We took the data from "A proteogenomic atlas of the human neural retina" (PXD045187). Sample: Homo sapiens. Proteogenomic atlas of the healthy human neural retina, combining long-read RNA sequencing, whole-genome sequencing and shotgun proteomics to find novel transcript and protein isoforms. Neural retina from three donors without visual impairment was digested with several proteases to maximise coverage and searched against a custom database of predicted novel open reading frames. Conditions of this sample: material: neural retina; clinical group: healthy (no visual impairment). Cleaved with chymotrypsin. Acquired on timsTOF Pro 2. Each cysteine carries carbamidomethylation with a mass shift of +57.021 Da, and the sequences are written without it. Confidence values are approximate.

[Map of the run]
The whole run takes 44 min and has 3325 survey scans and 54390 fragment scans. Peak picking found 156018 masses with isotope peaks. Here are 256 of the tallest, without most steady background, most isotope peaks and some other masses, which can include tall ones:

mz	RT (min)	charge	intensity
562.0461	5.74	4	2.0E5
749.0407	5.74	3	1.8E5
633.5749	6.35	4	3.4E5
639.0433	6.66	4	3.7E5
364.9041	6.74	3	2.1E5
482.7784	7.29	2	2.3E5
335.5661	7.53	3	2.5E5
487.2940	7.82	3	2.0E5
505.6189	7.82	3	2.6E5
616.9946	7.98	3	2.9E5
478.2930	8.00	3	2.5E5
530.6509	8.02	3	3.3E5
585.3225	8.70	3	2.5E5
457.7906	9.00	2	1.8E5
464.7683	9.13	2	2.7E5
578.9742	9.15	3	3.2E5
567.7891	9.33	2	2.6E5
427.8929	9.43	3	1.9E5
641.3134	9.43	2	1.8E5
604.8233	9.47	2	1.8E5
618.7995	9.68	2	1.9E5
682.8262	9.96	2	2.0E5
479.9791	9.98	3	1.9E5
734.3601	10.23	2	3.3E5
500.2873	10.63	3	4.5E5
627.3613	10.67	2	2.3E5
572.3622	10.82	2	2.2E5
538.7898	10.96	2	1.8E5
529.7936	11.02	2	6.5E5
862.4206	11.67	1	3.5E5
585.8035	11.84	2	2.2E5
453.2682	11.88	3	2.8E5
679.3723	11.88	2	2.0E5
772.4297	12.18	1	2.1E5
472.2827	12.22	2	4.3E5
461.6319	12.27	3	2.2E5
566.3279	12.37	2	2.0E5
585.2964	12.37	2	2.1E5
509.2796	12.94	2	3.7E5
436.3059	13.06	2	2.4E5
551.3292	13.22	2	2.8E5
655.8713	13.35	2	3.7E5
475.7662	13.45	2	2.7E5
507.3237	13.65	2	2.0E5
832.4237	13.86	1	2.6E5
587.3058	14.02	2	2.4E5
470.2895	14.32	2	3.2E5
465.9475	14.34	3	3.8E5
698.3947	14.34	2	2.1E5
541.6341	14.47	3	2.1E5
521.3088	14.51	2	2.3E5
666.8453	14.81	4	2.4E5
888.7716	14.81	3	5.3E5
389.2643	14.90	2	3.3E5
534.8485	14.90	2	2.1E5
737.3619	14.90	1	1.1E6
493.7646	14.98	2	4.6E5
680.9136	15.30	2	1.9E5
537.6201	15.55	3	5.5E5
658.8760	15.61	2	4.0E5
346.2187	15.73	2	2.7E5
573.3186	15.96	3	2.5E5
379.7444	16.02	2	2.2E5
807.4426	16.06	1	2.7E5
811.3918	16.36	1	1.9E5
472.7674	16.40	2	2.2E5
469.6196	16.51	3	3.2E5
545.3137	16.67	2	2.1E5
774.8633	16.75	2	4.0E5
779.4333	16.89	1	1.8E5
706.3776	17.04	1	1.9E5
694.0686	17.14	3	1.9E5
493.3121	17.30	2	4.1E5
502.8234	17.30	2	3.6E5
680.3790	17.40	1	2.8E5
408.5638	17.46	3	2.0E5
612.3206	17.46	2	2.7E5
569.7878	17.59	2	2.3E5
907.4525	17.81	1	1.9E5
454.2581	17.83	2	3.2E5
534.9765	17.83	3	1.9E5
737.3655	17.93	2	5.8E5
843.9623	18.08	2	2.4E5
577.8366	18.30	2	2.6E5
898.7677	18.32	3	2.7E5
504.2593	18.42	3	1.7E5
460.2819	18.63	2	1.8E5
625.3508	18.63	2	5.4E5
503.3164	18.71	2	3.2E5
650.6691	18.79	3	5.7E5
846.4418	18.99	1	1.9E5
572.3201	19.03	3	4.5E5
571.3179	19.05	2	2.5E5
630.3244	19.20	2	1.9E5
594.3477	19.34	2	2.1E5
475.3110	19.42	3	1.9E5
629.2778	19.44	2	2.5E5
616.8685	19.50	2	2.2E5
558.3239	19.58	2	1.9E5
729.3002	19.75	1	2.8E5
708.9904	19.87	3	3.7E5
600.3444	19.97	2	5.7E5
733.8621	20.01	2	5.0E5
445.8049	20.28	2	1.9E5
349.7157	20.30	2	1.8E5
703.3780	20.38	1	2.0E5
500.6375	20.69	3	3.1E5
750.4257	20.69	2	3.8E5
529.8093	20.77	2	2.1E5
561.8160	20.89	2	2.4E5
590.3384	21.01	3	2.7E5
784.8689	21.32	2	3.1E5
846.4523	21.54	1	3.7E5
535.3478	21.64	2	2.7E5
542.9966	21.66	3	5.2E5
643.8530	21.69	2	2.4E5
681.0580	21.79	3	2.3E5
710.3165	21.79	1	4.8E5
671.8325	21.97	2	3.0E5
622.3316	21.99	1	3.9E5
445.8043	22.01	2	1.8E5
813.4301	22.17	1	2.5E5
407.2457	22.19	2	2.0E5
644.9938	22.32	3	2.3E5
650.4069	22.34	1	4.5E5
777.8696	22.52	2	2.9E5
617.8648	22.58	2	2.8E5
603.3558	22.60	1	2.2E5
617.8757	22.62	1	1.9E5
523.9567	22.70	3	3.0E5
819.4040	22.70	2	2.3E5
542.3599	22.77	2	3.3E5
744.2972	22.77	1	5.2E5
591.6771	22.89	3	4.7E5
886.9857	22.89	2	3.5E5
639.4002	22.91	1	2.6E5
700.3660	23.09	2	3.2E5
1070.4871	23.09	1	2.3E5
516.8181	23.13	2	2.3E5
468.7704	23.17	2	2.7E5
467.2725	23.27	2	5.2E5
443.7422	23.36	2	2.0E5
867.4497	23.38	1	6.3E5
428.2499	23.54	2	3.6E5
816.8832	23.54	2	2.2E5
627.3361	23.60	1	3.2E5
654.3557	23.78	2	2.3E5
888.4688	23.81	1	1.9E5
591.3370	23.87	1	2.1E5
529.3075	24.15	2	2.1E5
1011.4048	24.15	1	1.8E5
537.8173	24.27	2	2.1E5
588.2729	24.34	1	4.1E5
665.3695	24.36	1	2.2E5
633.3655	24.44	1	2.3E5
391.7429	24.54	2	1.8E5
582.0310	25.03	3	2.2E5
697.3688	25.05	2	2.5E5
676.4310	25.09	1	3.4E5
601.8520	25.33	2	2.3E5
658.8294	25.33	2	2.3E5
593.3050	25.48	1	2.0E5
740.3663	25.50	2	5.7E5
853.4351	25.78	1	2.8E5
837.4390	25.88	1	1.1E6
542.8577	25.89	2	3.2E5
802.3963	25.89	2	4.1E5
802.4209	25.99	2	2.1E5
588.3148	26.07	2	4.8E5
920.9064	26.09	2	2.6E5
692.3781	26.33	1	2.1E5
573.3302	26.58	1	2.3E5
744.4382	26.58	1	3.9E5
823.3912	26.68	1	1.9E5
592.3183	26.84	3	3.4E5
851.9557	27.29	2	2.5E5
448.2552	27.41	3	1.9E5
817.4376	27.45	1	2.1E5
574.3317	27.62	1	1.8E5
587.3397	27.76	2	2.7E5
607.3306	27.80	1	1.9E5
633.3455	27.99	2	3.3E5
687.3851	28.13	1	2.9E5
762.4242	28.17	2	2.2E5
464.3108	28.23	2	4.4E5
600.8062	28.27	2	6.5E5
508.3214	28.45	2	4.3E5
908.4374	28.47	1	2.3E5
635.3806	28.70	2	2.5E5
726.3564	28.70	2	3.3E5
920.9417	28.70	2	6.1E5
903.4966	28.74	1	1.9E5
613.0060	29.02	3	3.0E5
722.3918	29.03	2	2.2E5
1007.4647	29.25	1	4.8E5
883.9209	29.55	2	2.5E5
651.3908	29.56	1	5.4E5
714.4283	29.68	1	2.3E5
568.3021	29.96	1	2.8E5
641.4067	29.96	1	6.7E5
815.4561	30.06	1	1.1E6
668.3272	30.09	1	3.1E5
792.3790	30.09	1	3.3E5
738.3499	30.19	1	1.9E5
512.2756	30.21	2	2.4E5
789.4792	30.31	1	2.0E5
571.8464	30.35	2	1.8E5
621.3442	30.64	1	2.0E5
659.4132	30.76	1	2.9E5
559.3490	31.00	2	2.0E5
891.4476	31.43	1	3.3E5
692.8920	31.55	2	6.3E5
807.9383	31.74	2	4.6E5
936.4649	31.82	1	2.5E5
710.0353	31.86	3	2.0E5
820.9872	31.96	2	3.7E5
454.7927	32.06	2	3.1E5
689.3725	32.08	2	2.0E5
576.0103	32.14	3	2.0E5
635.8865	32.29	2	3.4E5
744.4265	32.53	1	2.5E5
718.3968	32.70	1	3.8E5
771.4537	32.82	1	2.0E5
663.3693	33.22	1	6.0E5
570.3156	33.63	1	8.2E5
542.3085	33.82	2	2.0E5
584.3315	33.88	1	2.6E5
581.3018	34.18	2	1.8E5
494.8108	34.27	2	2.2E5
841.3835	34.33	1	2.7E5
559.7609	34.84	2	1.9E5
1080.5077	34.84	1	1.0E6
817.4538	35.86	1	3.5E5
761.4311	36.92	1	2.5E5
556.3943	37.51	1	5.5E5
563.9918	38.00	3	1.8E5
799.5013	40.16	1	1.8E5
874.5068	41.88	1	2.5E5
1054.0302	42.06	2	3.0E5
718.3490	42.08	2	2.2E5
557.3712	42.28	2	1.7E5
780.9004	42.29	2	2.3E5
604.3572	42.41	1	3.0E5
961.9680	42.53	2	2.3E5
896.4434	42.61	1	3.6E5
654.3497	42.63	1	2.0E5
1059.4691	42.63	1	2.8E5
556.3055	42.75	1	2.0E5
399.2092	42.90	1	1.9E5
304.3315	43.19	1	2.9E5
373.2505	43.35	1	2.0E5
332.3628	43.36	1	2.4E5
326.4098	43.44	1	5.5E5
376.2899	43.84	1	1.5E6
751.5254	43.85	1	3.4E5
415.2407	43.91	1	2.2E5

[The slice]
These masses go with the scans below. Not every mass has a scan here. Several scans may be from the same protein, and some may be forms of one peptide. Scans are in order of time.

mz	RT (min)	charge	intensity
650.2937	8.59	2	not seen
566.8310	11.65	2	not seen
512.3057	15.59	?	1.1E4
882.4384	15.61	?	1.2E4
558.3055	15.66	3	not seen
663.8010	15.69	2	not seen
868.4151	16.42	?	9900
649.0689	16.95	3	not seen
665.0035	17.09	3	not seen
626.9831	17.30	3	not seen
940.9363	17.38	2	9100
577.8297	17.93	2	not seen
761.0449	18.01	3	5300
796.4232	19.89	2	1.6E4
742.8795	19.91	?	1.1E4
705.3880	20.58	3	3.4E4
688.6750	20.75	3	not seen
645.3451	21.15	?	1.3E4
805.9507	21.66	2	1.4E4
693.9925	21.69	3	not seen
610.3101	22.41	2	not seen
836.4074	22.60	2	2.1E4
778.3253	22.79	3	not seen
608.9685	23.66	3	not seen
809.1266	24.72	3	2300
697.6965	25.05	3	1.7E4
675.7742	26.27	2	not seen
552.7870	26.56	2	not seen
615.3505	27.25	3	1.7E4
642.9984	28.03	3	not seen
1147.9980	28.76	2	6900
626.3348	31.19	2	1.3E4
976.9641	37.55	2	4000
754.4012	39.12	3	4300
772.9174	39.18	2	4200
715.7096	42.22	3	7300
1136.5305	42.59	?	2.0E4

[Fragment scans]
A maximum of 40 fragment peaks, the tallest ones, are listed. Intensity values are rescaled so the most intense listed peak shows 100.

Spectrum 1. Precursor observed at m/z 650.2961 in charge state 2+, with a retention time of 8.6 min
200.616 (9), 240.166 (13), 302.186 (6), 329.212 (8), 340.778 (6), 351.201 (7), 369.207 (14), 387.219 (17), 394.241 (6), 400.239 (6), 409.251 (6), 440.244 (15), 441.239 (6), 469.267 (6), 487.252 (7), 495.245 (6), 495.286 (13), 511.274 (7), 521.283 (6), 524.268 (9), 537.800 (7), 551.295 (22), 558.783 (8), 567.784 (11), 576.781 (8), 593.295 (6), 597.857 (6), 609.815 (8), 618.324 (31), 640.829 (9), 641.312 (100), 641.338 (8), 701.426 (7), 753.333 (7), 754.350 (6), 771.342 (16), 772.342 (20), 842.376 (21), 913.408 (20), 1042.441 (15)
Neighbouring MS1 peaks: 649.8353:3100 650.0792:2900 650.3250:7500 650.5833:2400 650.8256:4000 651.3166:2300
Potential peptides:
1. EKEAAEM(+15.99)GKGSF	90%
Source protein: Elongation factor 1-alpha 1 (EEF1A1, P68104) (or a close relative)
Fragment assignments: 495.25 is y5, 576.78 is y11-18^2, 641.31 is p-18^2, 753.33 is y7-18, 771.34 is y7, 842.38 is y8, 913.41 is y9, 1042.44 is y10

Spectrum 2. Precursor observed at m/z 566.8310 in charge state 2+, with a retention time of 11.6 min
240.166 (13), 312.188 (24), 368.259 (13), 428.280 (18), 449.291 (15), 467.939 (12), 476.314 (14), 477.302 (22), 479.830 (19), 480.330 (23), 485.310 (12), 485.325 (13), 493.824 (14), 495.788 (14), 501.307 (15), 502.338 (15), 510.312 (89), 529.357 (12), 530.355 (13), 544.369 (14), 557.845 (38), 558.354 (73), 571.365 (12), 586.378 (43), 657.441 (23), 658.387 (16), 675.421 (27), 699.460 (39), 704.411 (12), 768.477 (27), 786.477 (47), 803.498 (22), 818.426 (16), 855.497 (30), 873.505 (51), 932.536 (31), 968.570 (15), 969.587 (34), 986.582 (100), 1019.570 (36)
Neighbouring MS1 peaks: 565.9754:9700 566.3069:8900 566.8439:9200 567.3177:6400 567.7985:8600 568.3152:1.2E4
Potential peptides:
1. LSEKKISSIQ	99%
Source protein: 60 kDa heat shock protein, mitochondrial (HSPD1, P10809)
Fragment assignments: 557.85 is p-18^2, 558.35 is a5, 586.38 is b5, 658.39 is y6-17, 675.42 is y6, 699.46 is b6, 768.48 is b7-18, 786.48 is b7, 803.50 is y7, 855.50 is b8-18, 873.51 is b8, 932.54 is y8, 968.57 is b9-18, 969.59 is b9-17, 986.58 is b9, 1019.57 is y9

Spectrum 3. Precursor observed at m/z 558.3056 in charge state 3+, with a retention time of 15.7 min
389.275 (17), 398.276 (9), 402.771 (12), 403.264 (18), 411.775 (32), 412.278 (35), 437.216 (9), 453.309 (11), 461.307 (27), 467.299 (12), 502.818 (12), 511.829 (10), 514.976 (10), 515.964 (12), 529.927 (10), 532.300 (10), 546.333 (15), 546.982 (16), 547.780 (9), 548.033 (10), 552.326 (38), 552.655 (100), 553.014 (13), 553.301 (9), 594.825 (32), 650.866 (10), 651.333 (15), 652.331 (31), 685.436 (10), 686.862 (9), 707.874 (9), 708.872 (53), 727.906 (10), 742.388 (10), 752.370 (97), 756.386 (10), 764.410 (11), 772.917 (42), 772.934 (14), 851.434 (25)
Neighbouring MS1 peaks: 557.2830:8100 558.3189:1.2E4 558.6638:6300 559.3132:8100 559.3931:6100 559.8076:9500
Potential peptides:
1. KKIDLSHVTSKCGSL	99%
Source protein: Microtubule-associated protein 2 (MAP2, P11137)
Fragment assignments: 467.30 is b4-18, 502.82 is b9-18^2, 546.33 is b10-18^2, 552.33 is p-18^3, 552.66 is p-17^3, 594.83 is y11^2, 651.33 is y6, 652.33 is y12^2, 685.44 is b6, 708.87 is y13^2, 727.91 is b13^2, 752.37 is y7, 764.41 is y14-17^2, 772.92 is y14^2, 851.43 is y8

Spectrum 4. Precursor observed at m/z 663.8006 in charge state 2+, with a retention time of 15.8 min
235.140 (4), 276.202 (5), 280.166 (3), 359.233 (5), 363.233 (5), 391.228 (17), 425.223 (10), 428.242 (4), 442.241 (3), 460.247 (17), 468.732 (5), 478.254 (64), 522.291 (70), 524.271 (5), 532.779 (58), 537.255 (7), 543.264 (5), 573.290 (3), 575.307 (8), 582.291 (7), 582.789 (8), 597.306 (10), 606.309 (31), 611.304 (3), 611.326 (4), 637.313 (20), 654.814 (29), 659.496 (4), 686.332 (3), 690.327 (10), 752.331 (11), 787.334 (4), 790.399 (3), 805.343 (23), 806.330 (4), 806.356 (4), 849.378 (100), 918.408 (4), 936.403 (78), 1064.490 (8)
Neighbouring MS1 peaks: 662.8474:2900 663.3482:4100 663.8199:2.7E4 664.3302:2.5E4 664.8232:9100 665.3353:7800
Potential peptides:
1. DFKSPDDPSRY	99%
Source protein: Alpha-enolase (ENO1, P06733)
Fragment assignments: 425.22 is y3, 468.73 is y8^2, 478.25 is b4, 522.29 is y4, 532.78 is y9^2, 573.29 is b10^2, 575.31 is b5, 597.31 is y10-18^2, 606.31 is y10^2, 637.31 is y5, 654.81 is p-18^2, 690.33 is b6, 752.33 is y6, 787.33 is b7-18, 805.34 is b7, 806.36 is b7 iso1, 849.38 is y7, 918.41 is y8-18, 936.40 is y8, 1064.49 is y9

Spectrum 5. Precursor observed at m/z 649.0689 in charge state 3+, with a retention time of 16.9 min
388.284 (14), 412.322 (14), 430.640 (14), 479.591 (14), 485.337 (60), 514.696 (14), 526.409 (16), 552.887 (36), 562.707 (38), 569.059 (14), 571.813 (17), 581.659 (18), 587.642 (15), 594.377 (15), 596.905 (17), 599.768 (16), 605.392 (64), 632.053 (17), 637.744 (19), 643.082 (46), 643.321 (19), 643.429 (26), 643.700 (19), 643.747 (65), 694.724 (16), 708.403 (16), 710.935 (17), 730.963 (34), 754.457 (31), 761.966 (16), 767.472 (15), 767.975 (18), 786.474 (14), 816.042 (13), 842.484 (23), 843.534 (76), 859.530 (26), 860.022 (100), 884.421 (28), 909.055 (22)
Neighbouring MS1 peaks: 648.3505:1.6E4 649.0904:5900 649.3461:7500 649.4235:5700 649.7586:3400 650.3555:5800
Potential peptides:
1. KVAIIRTPPKSPATPKQL	90%
Source protein: Microtubule-associated protein 2 (MAP2, P11137)
Fragment assignments: 552.89 is b10^2, 643.08 is p-18^3, 710.94 is y13^2, 730.96 is b14^2, 754.46 is y7, 767.47 is y14^2, 767.98 is y14^2 iso1, 843.53 is b16^2, 859.53 is y16^2, 909.06 is y17^2

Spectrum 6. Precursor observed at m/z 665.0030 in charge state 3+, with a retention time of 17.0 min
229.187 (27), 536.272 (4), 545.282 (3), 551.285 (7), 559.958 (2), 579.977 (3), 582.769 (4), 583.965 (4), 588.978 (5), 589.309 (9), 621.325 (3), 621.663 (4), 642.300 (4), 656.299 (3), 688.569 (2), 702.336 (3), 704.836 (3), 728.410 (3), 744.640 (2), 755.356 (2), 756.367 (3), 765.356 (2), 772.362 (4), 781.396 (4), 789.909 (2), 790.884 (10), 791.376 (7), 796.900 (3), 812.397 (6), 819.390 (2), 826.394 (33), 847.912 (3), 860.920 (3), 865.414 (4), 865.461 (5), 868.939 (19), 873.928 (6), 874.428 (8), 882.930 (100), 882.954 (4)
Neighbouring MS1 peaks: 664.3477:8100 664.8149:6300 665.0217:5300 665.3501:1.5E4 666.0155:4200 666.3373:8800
Potential peptides:
1. GEQEKEAQHKDQTAALPL	85%
Source protein: Microtubule-associated protein 2 (MAP2, P11137)
Fragment assignments: 704.84 is b12^2, 755.36 is b13^2, 772.36 is b7, 790.88 is b14^2, 791.38 is b14^2 iso1, 826.39 is b15^2, 873.93 is b16-18^2, 874.43 is b16-17^2, 882.93 is b16^2

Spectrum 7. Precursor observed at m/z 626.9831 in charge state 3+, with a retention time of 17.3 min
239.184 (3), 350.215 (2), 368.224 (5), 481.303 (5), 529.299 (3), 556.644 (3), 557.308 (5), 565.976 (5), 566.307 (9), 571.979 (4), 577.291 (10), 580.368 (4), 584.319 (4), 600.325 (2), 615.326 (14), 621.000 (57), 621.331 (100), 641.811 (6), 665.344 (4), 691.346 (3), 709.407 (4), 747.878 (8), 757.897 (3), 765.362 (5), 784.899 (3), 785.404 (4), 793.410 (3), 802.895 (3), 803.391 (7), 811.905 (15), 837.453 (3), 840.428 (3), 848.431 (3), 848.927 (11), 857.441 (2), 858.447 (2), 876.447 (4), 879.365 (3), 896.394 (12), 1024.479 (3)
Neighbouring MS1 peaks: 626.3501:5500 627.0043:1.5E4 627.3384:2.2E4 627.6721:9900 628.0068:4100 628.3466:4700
Potential peptides:
1. QKQLVEEKMERDAQF	99%
Source protein: Complexin-3 (CPLX3, Q8WVH0)
Fragment assignments: 577.29 is y9^2, 580.37 is b5-17, 621.00 is p-18^3, 621.33 is p-17^3, 641.81 is y10^2, 691.35 is y11^2, 709.41 is b6-17, 747.88 is y12^2, 757.90 is b12^2, 765.36 is y6, 784.90 is b13-17^2, 785.40 is b13-17^2 iso1, 793.41 is b13^2, 802.90 is y13-18^2, 803.39 is y13-17^2, 811.91 is y13^2, 837.45 is b7-18, 848.43 is b14-18^2, 848.93 is b14-17^2, 857.44 is b14^2, 879.37 is y7-17, 896.39 is y7, 1024.48 is y8

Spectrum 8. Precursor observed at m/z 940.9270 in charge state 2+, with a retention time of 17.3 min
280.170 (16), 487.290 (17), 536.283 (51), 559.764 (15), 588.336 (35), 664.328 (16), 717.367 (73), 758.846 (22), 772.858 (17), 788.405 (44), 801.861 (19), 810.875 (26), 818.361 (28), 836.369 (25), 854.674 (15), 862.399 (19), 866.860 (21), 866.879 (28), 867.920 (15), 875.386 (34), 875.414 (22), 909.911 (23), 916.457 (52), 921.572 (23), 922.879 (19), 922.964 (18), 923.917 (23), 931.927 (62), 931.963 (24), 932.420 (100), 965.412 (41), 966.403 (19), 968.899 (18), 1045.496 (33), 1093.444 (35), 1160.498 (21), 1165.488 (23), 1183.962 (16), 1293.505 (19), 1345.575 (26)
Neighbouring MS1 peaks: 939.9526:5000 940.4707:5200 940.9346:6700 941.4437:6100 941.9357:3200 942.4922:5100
Potential peptides:
1. LNKMTEAQEDGQSTSEL	99%
Source protein: Endoplasmin (HSP90B1, P14625)
Fragment assignments: 588.34 is b5, 664.33 is y6, 717.37 is b6, 758.85 is b14-17^2, 788.41 is b7, 801.86 is b15-18^2, 810.88 is b15^2, 818.36 is y8-18, 836.37 is y8, 866.88 is b16-17^2, 875.39 is b16^2, 916.46 is b8, 931.93 is p-18^2, 932.42 is p-17^2, 965.41 is y9, 966.40 is y9 iso1, 1045.50 is b9, 1093.44 is y10, 1160.50 is b10, 1293.51 is y12, 1345.58 is b12

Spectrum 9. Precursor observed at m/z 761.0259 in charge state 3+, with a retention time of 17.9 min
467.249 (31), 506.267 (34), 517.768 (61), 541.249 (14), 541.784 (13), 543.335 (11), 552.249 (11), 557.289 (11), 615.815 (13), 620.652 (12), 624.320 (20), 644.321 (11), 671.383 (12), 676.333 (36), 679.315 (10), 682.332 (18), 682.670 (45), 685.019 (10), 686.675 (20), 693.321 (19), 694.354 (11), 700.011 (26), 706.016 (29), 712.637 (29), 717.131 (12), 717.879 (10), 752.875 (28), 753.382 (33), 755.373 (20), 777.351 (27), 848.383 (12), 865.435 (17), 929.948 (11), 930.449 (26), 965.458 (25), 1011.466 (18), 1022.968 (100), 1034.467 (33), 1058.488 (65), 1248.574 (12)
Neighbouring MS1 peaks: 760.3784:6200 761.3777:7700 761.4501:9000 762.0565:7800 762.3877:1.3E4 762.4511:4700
Potential peptides:
1. KLEATQDM(+15.99)TPSSKAPQEADAF	99%
Source protein: Microtubule-associated protein 2 (MAP2, P11137)
Fragment assignments: 517.77 is b9^2, 543.34 is b5, 552.25 is y5, 557.29 is b10-18^2, 624.32 is y12^2, 644.32 is b12-18^2, 671.38 is b6, 752.88 is b14^2, 753.38 is b14^2 iso1, 755.37 is p-17^3, 777.35 is y7, 848.38 is y8, 865.44 is b16^2, 929.95 is b17^2, 965.46 is b18^2, 1011.47 is y19-18^2, 1022.97 is b19^2, 1034.47 is b9, 1058.49 is b20^2

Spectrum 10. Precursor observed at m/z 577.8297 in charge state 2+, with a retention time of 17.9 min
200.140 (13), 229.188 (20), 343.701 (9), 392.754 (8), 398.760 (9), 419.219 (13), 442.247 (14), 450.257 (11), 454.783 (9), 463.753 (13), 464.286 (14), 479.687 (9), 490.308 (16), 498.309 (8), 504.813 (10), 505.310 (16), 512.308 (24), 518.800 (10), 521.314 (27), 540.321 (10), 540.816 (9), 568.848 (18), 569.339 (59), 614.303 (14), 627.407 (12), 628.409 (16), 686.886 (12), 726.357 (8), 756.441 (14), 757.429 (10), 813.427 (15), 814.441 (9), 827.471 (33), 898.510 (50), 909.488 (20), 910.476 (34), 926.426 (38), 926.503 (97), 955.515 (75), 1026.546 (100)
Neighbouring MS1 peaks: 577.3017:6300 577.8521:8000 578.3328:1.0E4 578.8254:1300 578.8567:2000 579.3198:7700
Potential peptides:
1. KAGAAERELPL	99%
Source protein: Gamma-enolase (ENO2, P09104)
Fragment assignments: 200.14 is b2, 463.75 is b9^2, 568.85 is p-18^2, 569.34 is p-17^2, 627.41 is y5, 756.44 is y6, 813.43 is b8, 814.44 is b8 iso1, 827.47 is y7, 898.51 is y8, 909.49 is b9-17, 926.50 is b9, 955.52 is y9, 1026.55 is y10

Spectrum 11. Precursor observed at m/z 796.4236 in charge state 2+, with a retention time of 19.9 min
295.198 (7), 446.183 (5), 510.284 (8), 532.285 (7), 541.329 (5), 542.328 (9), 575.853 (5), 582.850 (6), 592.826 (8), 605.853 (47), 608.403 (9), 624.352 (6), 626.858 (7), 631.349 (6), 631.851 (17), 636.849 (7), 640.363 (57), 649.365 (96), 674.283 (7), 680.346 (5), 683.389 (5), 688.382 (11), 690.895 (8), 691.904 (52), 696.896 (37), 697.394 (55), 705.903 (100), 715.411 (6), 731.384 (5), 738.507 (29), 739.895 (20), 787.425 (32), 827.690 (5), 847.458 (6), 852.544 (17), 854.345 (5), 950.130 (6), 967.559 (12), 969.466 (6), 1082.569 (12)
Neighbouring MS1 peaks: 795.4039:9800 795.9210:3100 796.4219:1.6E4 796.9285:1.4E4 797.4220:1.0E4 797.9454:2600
Potential peptides:
1. IKGGRIINDDQSLY	99%
Source protein: Dihydropyrimidinase-related protein 1 (CRMP1, Q14194)
Fragment assignments: 605.85 is b11^2, 608.40 is b6-17, 640.36 is b12-18^2, 649.37 is b12^2, 696.90 is b13-18^2, 697.39 is b13-17^2, 705.90 is b13^2, 731.38 is y13-17^2, 738.51 is b7, 739.90 is y13^2, 787.43 is p-18^2, 852.54 is b8, 854.35 is y7, 967.56 is b9, 1082.57 is b10

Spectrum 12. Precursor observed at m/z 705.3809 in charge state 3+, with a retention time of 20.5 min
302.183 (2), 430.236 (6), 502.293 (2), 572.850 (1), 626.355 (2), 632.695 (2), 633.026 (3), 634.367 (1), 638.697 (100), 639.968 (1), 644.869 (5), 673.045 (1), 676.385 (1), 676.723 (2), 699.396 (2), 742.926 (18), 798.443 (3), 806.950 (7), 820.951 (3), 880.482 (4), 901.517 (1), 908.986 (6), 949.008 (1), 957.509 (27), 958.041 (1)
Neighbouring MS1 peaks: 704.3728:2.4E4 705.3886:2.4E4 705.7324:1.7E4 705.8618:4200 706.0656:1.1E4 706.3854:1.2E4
Potential peptides:
1. SLPGFQPVGSKDGAQKRAGTL	90%
Source protein: Purkinje cell protein 2 homolog (PCP2, Q8IVA1)
Fragment assignments: 572.85 is y11^2, 644.87 is y13^2, 676.39 is y20^3, 676.72 is y20^3 iso1, 699.40 is p-18^3, 742.93 is y15^2, 798.44 is y16-17^2, 806.95 is y16^2, 880.48 is y17^2, 901.52 is y9, 908.99 is y18^2, 949.01 is y19-17^2, 957.51 is y19^2

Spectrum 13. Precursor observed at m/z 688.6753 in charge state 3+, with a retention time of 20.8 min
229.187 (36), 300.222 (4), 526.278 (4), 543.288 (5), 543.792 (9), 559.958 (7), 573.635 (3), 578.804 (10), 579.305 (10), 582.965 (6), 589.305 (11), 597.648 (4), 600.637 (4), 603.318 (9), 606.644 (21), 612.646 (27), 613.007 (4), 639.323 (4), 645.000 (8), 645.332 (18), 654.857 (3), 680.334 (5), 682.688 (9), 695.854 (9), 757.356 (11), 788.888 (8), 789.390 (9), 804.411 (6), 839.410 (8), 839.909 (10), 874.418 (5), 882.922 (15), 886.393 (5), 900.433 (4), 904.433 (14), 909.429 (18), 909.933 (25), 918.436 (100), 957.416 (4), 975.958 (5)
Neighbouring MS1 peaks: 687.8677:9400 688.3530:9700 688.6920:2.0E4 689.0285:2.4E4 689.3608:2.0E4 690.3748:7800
Potential peptides:
1. (+42.01)-ADERKDEAKAPHWTSAPL	99%
Source protein: Microtubule-associated protein 2 (MAP2, P11137)
Fragment assignments: 543.29 is b9^2, 578.80 is b10^2, 579.31 is b10^2 iso1, 612.65 is y16^3, 645.33 is y12-18^2, 682.69 is p-18^3, 695.85 is b12^2, 757.36 is b6, 788.89 is b13^2, 789.39 is b13^2 iso1, 839.41 is b14^2, 839.91 is b14^2 iso1, 874.42 is b15-17^2, 882.92 is b15^2, 886.39 is b7, 909.43 is b16-18^2, 909.93 is b16-17^2, 918.44 is b16^2, 957.42 is b8, 975.96 is y17^2

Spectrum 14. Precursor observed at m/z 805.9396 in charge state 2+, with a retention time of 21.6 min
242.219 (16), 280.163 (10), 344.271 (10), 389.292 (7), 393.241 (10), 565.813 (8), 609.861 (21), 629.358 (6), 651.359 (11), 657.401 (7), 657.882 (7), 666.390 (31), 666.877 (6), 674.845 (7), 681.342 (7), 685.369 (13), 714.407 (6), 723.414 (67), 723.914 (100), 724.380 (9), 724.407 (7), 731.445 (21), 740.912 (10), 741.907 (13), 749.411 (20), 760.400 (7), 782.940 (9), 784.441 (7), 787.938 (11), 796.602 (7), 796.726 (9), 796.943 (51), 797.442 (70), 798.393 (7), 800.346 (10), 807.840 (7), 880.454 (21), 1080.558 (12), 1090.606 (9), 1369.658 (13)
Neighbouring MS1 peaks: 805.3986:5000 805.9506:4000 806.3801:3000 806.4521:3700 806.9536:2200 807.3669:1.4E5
Potential peptides:
1. IKTSTTVRTTEINF	99%
Source protein: Cellular retinoic acid-binding protein 1 (CRABP1, P29762) (or a close relative)
Fragment assignments: 609.86 is b11^2, 657.40 is b12-18^2, 657.88 is b12-17^2, 666.39 is b12^2, 685.37 is y12^2, 714.41 is b7-17, 723.41 is b13^2, 723.91 is b13^2 iso1, 724.38 is y6, 724.41 is b13^2 iso2, 731.45 is b7, 740.91 is y13-17^2, 749.41 is y13^2, 796.94 is p-18^2, 797.44 is p-17^2, 880.45 is y7, 1080.56 is y9, 1369.66 is y12

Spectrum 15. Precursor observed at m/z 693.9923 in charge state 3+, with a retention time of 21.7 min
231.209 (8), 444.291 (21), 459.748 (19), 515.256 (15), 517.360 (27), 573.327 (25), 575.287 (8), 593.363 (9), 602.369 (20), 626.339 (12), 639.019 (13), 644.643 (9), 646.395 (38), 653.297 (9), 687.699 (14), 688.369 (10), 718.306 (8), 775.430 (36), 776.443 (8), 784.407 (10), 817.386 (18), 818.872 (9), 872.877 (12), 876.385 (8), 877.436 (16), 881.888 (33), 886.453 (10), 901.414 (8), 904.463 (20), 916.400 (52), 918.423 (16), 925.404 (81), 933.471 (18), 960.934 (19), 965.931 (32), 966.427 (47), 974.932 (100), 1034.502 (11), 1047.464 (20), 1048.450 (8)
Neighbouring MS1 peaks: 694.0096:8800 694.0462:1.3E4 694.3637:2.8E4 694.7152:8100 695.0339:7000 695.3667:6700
Potential peptides:
1. AKMIEEDTEEEEEKASVL	99%
Source protein: Complexin-3 (CPLX3, Q8WVH0)
Fragment assignments: 573.33 is b5, 646.40 is y6, 653.30 is b11^2, 775.43 is y7, 776.44 is y7 iso1, 817.39 is b7, 818.87 is y14^2, 872.88 is b15-18^2, 881.89 is b15^2, 886.45 is y8-18, 901.41 is b8-17, 904.46 is y8, 916.40 is b16-18^2, 918.42 is b8, 925.40 is b16^2, 965.93 is b17-18^2, 966.43 is b17-17^2, 974.93 is b17^2, 1047.46 is b9, 1048.45 is b9 iso1

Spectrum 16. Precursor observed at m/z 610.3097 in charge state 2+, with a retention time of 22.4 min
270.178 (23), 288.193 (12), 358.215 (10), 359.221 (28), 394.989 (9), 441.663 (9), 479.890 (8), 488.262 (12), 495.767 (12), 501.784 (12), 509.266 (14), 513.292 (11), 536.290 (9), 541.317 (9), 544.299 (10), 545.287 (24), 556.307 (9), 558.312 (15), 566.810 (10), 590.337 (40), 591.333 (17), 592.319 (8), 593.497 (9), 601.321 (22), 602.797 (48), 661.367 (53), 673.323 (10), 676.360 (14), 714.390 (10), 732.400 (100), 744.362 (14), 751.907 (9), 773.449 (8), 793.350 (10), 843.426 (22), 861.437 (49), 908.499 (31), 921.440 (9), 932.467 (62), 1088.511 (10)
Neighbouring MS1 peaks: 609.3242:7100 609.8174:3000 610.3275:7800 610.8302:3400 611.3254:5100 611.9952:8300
Potential peptides:
1. SSLAEAASKADGL	99%
Source protein: Carbonic anhydrase 1 (CA1, P00915)
Fragment assignments: 358.22 is int(AASK), 488.26 is b5, 558.31 is y12-17^2, 566.81 is y12^2, 590.34 is y6, 591.33 is y6 iso1, 601.32 is p-18^2, 661.37 is y7, 714.39 is y8-18, 732.40 is y8, 843.43 is y9-18, 861.44 is y9, 932.47 is y10, 1088.51 is b12

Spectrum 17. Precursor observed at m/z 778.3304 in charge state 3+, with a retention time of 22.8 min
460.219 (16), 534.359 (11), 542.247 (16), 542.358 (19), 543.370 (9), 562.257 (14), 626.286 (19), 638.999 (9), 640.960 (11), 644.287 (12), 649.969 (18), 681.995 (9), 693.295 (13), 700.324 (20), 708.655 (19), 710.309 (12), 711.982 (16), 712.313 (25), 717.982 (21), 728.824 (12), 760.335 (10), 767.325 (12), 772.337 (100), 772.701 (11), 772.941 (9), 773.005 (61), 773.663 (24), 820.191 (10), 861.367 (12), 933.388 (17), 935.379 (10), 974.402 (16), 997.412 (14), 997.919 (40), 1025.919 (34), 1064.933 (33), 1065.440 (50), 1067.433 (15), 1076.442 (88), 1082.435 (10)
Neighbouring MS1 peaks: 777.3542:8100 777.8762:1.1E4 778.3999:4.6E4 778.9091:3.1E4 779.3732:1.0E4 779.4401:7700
Potential peptides:
1. GFPYREDEEGAFGEHGSQGTY	90%
Source protein: Microtubule-associated protein 2 (MAP2, P11137)
Fragment assignments: 772.34 is p-18^3, 861.37 is b15^2, 933.39 is b17^2, 935.38 is y9, 997.41 is b18^2, 1025.92 is b19^2, 1064.93 is y19^2, 1065.44 is y10-17, 1067.43 is b20-18^2, 1076.44 is b20^2, 1082.44 is y10

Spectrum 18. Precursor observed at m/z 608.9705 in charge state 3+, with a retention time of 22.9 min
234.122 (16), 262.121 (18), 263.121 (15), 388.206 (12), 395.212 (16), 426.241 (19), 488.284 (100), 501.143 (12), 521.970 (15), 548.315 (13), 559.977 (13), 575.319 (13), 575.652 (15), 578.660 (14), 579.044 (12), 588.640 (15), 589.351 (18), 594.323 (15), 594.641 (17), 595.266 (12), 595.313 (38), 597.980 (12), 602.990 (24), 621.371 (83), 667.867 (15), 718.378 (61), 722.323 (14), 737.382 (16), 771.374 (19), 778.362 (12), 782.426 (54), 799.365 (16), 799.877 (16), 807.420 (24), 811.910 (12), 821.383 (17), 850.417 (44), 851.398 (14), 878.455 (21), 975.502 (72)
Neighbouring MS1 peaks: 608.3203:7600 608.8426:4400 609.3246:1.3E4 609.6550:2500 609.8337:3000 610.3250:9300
Potential peptides:
1. TCKTSGSKPAADIRWF	99%
Source protein: Cell adhesion molecule 2 (CADM2, Q8N3J6)
Fragment assignments: 395.21 is y6-18^2, 602.99 is p-18^3, 621.37 is y4, 667.87 is y12^2, 718.38 is y13^2, 722.32 is b7, 737.38 is b14^2, 782.43 is y14^2, 807.42 is y6, 850.42 is b8, 878.46 is y7, 975.50 is y8

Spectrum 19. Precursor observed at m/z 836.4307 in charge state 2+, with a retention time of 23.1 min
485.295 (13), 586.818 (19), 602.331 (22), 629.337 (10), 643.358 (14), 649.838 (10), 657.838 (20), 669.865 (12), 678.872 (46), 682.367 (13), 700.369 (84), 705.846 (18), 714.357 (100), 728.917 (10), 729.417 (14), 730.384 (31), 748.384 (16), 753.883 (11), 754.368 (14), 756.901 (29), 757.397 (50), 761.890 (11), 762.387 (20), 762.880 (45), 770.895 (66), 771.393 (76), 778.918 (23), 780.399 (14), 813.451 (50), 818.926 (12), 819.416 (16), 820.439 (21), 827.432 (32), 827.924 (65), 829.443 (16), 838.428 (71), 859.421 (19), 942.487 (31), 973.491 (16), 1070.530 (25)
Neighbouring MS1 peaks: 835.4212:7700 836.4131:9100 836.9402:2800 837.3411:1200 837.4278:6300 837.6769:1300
Potential peptides:
1. IEKNSQLEQENNLL	90%
Source protein: TSC22 domain family protein 1 (TSC22D1, Q15714)
Fragment assignments: 602.33 is y5, 682.37 is b6-18, 700.37 is b6, 705.85 is b12-17^2, 714.36 is b12^2, 730.38 is y6, 761.89 is b13-18^2, 762.39 is b13-17^2, 770.90 is b13^2, 771.39 is y13-17^2, 813.45 is b7, 827.43 is p-18^2, 827.92 is p-17^2, 859.42 is y7, 942.49 is b8, 1070.53 is b9

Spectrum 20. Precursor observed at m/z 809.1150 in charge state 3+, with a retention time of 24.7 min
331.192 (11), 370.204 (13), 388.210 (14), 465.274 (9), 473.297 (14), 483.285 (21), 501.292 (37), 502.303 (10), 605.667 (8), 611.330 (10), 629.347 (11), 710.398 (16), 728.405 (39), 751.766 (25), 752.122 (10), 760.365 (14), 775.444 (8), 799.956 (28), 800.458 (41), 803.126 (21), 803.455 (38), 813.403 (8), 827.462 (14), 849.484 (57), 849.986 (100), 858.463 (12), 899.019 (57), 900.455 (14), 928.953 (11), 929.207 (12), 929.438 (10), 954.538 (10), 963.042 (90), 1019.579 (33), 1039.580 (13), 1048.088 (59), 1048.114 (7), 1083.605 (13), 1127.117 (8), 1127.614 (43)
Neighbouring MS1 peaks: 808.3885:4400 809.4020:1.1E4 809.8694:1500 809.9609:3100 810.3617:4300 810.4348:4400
Potential peptides:
1. TASAGIQVVGDDLTVTNPKRIAKA	90%
Source protein: Alpha-enolase (ENO1, P06733)
Fragment assignments: 370.20 is int(AGIQ), 611.33 is b7-18, 629.35 is b7, 710.40 is b8-18, 728.41 is b8, 751.77 is y22^3, 775.44 is y23^3, 799.96 is y15^2, 800.46 is y15^2 iso1, 803.13 is p-18^3, 803.46 is p-17^3, 827.46 is b9, 849.48 is y16^2, 849.99 is y16^2 iso1, 899.02 is y17^2, 954.54 is y18-17^2, 963.04 is y18^2, 1019.58 is y19^2, 1039.58 is y20-17^2, 1048.09 is y20^2, 1083.61 is y21^2, 1127.12 is y22^2

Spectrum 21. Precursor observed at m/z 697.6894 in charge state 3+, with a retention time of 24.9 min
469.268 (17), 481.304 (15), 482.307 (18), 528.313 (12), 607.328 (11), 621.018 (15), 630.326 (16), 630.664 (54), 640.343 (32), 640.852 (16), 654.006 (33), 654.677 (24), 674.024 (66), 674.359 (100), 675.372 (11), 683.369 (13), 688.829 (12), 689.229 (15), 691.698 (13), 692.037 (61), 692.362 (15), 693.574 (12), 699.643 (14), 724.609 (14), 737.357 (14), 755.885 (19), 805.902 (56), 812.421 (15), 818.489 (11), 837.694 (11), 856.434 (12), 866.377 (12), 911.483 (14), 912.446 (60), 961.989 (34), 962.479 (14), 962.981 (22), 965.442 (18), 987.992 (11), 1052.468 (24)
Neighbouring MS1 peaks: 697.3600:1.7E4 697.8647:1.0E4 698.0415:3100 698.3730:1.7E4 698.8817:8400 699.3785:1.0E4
Potential peptides:
1. APVNVTTEVKSVEMHHEAL	99%
Source protein: Elongation factor 1-alpha 1 (EEF1A1, P68104) (or a close relative)
Fragment assignments: 640.34 is y11^2, 640.85 is y11^2 iso1, 683.37 is b7, 691.70 is p-18^3, 692.04 is p-17^3, 692.36 is p-17^3 iso1, 737.36 is y6, 805.90 is y14^2, 812.42 is b8, 866.38 is y7, 911.48 is b9, 912.45 is y16^2, 961.99 is y17^2, 962.48 is y17^2 iso1, 962.98 is y17^2 iso2, 965.44 is y8, 1052.47 is y9

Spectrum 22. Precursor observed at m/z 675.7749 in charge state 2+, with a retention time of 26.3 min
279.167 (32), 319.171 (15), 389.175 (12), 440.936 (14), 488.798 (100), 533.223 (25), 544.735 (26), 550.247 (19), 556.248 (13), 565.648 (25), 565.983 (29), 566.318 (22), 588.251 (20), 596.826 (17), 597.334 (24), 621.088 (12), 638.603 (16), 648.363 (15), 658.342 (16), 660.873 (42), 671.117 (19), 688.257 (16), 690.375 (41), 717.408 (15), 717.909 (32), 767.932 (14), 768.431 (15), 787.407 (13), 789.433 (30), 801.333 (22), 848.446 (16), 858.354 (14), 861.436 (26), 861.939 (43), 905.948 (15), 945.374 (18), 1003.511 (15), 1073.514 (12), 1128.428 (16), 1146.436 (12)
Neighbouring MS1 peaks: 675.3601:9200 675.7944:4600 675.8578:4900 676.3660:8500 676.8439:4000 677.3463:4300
Potential peptides:
1. SASPDDDLGSSNW	90%
Source protein: Small acidic protein (SMAP, O00193)
Fragment assignments: 533.22 is y5-17, 550.25 is y5, 688.26 is b7, 801.33 is b8, 858.35 is b9, 945.37 is b10, 1128.43 is b12-18, 1146.44 is b12

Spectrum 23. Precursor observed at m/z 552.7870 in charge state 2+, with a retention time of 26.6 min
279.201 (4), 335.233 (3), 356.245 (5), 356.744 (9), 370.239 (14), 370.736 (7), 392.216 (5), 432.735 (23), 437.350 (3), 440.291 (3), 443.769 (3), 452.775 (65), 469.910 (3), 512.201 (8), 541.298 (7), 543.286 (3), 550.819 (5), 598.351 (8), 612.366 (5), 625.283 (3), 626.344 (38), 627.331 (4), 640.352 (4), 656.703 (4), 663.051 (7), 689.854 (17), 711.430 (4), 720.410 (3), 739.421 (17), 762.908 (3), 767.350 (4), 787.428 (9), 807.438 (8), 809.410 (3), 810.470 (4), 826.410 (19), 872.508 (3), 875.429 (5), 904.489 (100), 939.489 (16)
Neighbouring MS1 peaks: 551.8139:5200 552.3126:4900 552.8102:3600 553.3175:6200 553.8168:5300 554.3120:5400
Potential peptides:
1. AEPSRVGELF	99%
Source protein: Alpha-internexin (INA, Q16352)
Fragment assignments: 640.35 is b6, 720.41 is y6, 807.44 is y7, 826.41 is b8, 904.49 is y8, 939.49 is b9

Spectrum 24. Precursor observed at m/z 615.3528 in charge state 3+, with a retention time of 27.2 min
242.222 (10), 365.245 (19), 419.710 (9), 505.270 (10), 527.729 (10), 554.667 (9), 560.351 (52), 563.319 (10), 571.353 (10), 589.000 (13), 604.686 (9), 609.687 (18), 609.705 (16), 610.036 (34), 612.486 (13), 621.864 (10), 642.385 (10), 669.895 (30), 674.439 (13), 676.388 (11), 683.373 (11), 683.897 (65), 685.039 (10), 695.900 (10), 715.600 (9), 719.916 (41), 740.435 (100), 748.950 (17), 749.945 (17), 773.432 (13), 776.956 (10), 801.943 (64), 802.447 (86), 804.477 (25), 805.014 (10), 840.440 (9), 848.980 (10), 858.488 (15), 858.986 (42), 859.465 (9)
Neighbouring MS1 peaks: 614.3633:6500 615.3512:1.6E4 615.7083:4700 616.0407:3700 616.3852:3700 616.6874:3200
Potential peptides:
1. KIGGVTERMPTPVIKAF	90%
Source protein: Fumarate hydratase, mitochondrial (FH, P07954)
Fragment assignments: 560.35 is y5-17, 609.69 is p-17^3, 674.44 is y6, 683.90 is b13^2, 740.44 is b14^2, 773.43 is y14^2, 801.94 is y15^2, 802.45 is y15^2 iso1, 804.48 is b15^2, 858.49 is y16^2

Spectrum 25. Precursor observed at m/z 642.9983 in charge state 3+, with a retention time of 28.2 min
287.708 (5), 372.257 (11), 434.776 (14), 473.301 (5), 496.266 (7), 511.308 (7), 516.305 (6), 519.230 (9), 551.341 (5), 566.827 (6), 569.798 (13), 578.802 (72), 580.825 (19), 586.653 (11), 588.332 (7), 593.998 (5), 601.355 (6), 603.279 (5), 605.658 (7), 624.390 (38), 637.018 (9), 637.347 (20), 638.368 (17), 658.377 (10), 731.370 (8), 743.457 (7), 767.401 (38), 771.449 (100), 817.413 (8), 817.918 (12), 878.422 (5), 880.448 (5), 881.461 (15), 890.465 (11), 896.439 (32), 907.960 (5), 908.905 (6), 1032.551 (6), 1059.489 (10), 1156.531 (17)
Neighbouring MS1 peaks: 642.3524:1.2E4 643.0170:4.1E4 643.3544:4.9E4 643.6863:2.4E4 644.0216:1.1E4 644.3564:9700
Potential peptides:
1. LGPKDLFPYEESKEKF	99%
Source protein: Hepatoma-derived growth factor (HDGF, P51858)
Fragment assignments: 511.31 is b5, 516.31 is b9^2, 551.34 is y4, 569.80 is y9-18^2, 578.80 is y9^2, 580.83 is b10^2, 624.39 is b6, 637.02 is p-18^3, 637.35 is p-17^3, 638.37 is y5, 743.46 is a7, 767.40 is y6, 771.45 is b7, 817.41 is b14^2, 817.92 is b14^2 iso1, 878.42 is y7-18, 881.46 is b15^2, 896.44 is y7, 1059.49 is y8, 1156.53 is y9

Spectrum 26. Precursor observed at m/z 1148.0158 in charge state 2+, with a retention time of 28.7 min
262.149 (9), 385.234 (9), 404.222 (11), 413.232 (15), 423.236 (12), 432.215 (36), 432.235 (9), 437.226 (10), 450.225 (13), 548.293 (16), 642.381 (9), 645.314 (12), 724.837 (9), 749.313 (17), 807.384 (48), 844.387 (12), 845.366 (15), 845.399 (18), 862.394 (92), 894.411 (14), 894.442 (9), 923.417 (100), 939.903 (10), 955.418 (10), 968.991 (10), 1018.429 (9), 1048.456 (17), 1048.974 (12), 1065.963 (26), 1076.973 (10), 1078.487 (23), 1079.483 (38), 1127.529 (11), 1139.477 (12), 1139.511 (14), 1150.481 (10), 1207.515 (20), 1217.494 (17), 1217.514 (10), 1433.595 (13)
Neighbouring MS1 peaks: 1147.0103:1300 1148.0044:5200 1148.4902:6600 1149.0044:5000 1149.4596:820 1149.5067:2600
Potential peptides:
1. AQSYPSDLPEEPSSPQERMF	90%
Source protein: Microtubule-associated protein 2 (MAP2, P11137)
Fragment assignments: 749.31 is b7, 807.38 is y6, 844.39 is b8-18, 845.37 is b8-17, 862.39 is b8, 894.41 is y7, 923.42 is y16^2, 1048.46 is y18^2, 1048.97 is y18^2 iso1, 1078.49 is y9, 1139.51 is p-17^2, 1207.52 is y10, 1217.51 is b11, 1433.60 is y12

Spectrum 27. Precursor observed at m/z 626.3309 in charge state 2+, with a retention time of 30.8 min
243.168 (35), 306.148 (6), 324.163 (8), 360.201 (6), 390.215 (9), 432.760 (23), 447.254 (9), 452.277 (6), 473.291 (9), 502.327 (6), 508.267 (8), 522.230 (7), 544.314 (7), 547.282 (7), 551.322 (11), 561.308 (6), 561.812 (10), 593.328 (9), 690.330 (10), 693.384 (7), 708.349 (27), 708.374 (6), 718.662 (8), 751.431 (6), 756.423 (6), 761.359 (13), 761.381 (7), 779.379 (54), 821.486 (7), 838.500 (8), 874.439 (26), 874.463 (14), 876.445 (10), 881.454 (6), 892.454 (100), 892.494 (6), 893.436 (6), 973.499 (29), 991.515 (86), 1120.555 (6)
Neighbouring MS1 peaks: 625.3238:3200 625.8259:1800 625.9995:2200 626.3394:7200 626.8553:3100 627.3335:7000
Potential peptides:
1. EALAAHDALVEL	99%
Source protein: Fumarate hydratase, mitochondrial (FH, P07954)
Fragment assignments: 360.20 is y3, 473.29 is y4, 544.31 is y5, 561.81 is y11^2, 593.33 is b6, 690.33 is b7-18, 708.35 is b7, 761.36 is b8-18, 779.38 is b8, 874.44 is b9-18, 892.45 is b9, 973.50 is b10-18, 991.52 is b10, 1120.56 is b11

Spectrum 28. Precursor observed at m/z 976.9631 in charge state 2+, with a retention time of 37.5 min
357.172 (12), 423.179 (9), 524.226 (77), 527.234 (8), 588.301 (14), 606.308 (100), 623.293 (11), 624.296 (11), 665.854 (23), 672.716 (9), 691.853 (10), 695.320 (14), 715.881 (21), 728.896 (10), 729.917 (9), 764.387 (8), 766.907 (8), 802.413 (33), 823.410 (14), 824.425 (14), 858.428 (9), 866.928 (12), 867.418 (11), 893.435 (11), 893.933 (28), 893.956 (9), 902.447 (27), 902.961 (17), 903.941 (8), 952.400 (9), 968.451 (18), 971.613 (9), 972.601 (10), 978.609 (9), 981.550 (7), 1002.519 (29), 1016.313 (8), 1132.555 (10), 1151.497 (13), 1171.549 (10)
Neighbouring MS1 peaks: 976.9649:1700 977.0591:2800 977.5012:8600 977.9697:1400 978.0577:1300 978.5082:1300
Potential peptides:
1. KQDSFPVSLEQAVTDSAM	90%
Source protein: Microtubule-associated protein 2 (MAP2, P11137)
Fragment assignments: 524.23 is y5, 588.30 is b5-18, 606.31 is b5, 623.29 is y6, 665.85 is b12^2, 802.41 is b7, 823.41 is b15^2, 858.43 is b16-17^2, 866.93 is b16^2, 867.42 is b16^2 iso1, 893.44 is b17-18^2, 893.93 is b17-17^2, 902.45 is b17^2, 902.96 is b17^2 iso1, 968.45 is p-17^2, 1002.52 is b9, 1151.50 is y11

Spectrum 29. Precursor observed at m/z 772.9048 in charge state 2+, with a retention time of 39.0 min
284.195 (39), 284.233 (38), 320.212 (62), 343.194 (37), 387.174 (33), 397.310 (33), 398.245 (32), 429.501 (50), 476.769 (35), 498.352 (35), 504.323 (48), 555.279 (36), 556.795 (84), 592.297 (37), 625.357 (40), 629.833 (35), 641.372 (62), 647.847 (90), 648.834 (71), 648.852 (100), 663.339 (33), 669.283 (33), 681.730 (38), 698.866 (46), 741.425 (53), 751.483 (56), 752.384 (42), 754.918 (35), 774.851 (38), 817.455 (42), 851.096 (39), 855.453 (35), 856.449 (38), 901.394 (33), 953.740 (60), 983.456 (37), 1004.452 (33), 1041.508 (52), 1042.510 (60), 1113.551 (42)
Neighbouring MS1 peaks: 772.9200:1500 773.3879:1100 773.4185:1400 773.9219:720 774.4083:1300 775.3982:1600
Potential peptides:
1. VIIAEDVDGEALSTL	60%
Source protein: 60 kDa heat shock protein, mitochondrial (HSPD1, P10809), if the peptide is right
Fragment assignments: 641.37 is b6, 855.45 is b8, 856.45 is b8 iso1, 1041.51 is b10, 1042.51 is b10 iso1

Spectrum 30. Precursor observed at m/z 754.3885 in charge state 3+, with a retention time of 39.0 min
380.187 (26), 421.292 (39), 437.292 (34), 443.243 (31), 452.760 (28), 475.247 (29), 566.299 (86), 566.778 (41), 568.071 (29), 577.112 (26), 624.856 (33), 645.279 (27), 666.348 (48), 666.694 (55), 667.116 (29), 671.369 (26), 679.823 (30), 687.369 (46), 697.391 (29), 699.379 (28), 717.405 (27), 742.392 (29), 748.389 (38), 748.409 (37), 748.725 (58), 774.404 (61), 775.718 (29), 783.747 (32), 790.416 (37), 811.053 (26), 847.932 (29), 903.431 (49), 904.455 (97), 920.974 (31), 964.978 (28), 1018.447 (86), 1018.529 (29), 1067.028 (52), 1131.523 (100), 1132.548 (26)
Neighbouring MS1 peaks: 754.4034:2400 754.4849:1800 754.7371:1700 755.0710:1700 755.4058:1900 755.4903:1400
Potential peptides:
1. KGFDQTINLILDESHERVF	99%
Source protein: U6 snRNA-associated Sm-like protein LSm8 (LSM8, O95777)
Fragment assignments: 671.37 is b12-17^2, 687.37 is y5, 748.39 is p-18^3, 748.73 is p-17^3, 774.40 is y6, 790.42 is b7, 847.93 is b15-17^2, 903.43 is y7, 904.46 is b8, 920.97 is b16^2, 964.98 is y16^2, 1018.45 is y8, 1067.03 is y18^2, 1131.52 is y9

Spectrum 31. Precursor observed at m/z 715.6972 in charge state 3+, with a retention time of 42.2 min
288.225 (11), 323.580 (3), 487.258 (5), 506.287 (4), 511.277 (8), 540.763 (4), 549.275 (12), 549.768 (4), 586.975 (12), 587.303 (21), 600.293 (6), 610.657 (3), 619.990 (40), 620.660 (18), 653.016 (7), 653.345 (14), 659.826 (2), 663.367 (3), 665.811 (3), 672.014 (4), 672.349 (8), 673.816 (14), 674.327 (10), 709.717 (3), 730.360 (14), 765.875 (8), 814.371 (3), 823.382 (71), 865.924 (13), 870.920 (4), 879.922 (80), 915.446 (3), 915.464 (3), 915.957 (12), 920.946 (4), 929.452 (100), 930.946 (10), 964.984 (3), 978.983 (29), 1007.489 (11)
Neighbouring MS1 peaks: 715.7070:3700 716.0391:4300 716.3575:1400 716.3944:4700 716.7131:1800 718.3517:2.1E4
Potential peptides:
1. VSHRSGETEDTFIADLVVGL	90%
Source protein: Alpha-enolase (ENO1, P06733) (or a close relative)
Fragment assignments: 540.76 is b10-18^2, 549.28 is b5-18, 549.77 is b10^2, 600.29 is b11^2, 673.82 is b12^2, 674.33 is b12^2 iso1, 709.72 is p-18^3, 730.36 is b13^2, 765.88 is b14^2, 814.37 is b15-18^2, 823.38 is b15^2, 870.92 is b16-18^2, 879.92 is b16^2, 920.95 is b17-17^2, 929.45 is b17^2, 978.98 is b18^2, 1007.49 is b19^2

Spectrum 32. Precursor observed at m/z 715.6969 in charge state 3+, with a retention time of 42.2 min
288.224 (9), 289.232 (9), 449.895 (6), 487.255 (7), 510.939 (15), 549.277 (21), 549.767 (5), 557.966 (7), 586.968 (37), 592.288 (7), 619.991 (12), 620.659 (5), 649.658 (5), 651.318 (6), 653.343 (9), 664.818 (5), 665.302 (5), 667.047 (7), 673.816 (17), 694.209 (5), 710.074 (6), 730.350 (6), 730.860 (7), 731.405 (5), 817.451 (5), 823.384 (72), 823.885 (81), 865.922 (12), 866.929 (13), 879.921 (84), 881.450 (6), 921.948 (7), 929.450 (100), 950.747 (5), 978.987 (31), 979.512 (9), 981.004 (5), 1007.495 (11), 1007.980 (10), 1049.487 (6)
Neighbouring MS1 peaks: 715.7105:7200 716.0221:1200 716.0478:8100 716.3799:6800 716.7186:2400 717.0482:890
The same precursor as scan 31 and at about the same time. The peaks in common include scan 31's b12^2, b13^2, b15^2, b16^2, b17^2, b18^2 and b19^2.
Potential peptides:
1. VSHRSGETEDTFIADLVVGL	90%
Source protein: Alpha-enolase (ENO1, P06733) (or a close relative)
Fragment assignments: 549.28 is b5-18, 664.82 is b12-18^2, 665.30 is b12-17^2, 673.82 is b12^2, 730.35 is b13^2, 730.86 is b13^2 iso1, 823.38 is b15^2, 823.89 is b15^2 iso1, 879.92 is b16^2, 929.45 is b17^2, 978.99 is b18^2, 1007.50 is b19^2, 1007.98 is b19^2 iso1

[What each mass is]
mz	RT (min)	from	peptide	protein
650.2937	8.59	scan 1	EKEAAEM(+15.99)GKGSF	EEF1A1 (or a close relative)
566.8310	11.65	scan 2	LSEKKISSIQ	HSPD1
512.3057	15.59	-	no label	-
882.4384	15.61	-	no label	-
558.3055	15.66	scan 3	KKIDLSHVTSKCGSL	MAP2
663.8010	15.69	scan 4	DFKSPDDPSRY	ENO1
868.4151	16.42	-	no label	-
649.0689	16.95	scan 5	KVAIIRTPPKSPATPKQL	MAP2
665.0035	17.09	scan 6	GEQEKEAQHKDQTAALPL	MAP2
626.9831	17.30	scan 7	QKQLVEEKMERDAQF	CPLX3
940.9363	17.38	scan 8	LNKMTEAQEDGQSTSEL	HSP90B1
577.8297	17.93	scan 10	KAGAAERELPL	ENO2
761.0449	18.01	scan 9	KLEATQDM(+15.99)TPSSKAPQEADAF	MAP2
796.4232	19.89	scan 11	IKGGRIINDDQSLY	CRMP1
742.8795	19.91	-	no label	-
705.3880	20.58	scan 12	SLPGFQPVGSKDGAQKRAGTL	PCP2
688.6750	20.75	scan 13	(+42.01)-ADERKDEAKAPHWTSAPL	MAP2
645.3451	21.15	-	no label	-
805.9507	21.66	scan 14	IKTSTTVRTTEINF	CRABP1 (or a close relative)
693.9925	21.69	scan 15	AKMIEEDTEEEEEKASVL	CPLX3
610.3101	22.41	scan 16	SSLAEAASKADGL	CA1
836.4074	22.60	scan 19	IEKNSQLEQENNLL	TSC22D1
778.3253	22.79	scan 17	GFPYREDEEGAFGEHGSQGTY	MAP2
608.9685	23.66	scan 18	TCKTSGSKPAADIRWF	CADM2
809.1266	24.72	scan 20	TASAGIQVVGDDLTVTNPKRIAKA	ENO1
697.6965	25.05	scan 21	APVNVTTEVKSVEMHHEAL	EEF1A1 (or a close relative)
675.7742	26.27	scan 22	SASPDDDLGSSNW	SMAP
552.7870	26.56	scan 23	AEPSRVGELF	INA
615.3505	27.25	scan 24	KIGGVTERMPTPVIKAF	FH
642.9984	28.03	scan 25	LGPKDLFPYEESKEKF	HDGF
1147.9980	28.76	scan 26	AQSYPSDLPEEPSSPQERMF	MAP2
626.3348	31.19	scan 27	EALAAHDALVEL	FH
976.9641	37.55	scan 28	KQDSFPVSLEQAVTDSAM	MAP2
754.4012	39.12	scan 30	KGFDQTINLILDESHERVF	LSM8
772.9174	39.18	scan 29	VIIAEDVDGEALSTL (uncertain)	HSPD1, if the peptide is right
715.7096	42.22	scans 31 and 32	VSHRSGETEDTFIADLVVGL	ENO1 (or a close relative)
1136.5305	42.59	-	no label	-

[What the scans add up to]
- Scans 1 and 21: 2 peptides of Elongation factor 1-alpha 1 (EEF1A1, P68104). These scans cover residues 43-54 and 281-299 of its 462 residues. Each could also come from a close relative.
- Scans 3, 5, 6, 9, 13, 17, 26 and 28: 8 peptides of Microtubule-associated protein 2 (MAP2, P11137). These scans cover residues 2-19, 47-67, 108-125, 495-512, 641-660, 1071-1091, 1643-1660 and 1697-1711 of its 1827 residues.
- Scans 4, 20, 31 and 32: 3 peptides of Alpha-enolase (ENO1, P06733). These scans cover residues 260-270, 308-331 and 369-388 of its 434 residues. 1 of the peptides could also come from a close relative.
- Scans 7 and 15: 2 peptides of Complexin-3 (CPLX3, Q8WVH0). These scans cover residues 48-62 and 106-123 of its 158 residues.
- Scans 24 and 27: 2 peptides of Fumarate hydratase, mitochondrial (FH, P07954). These scans cover residues 80-96 and 313-324 of its 510 residues.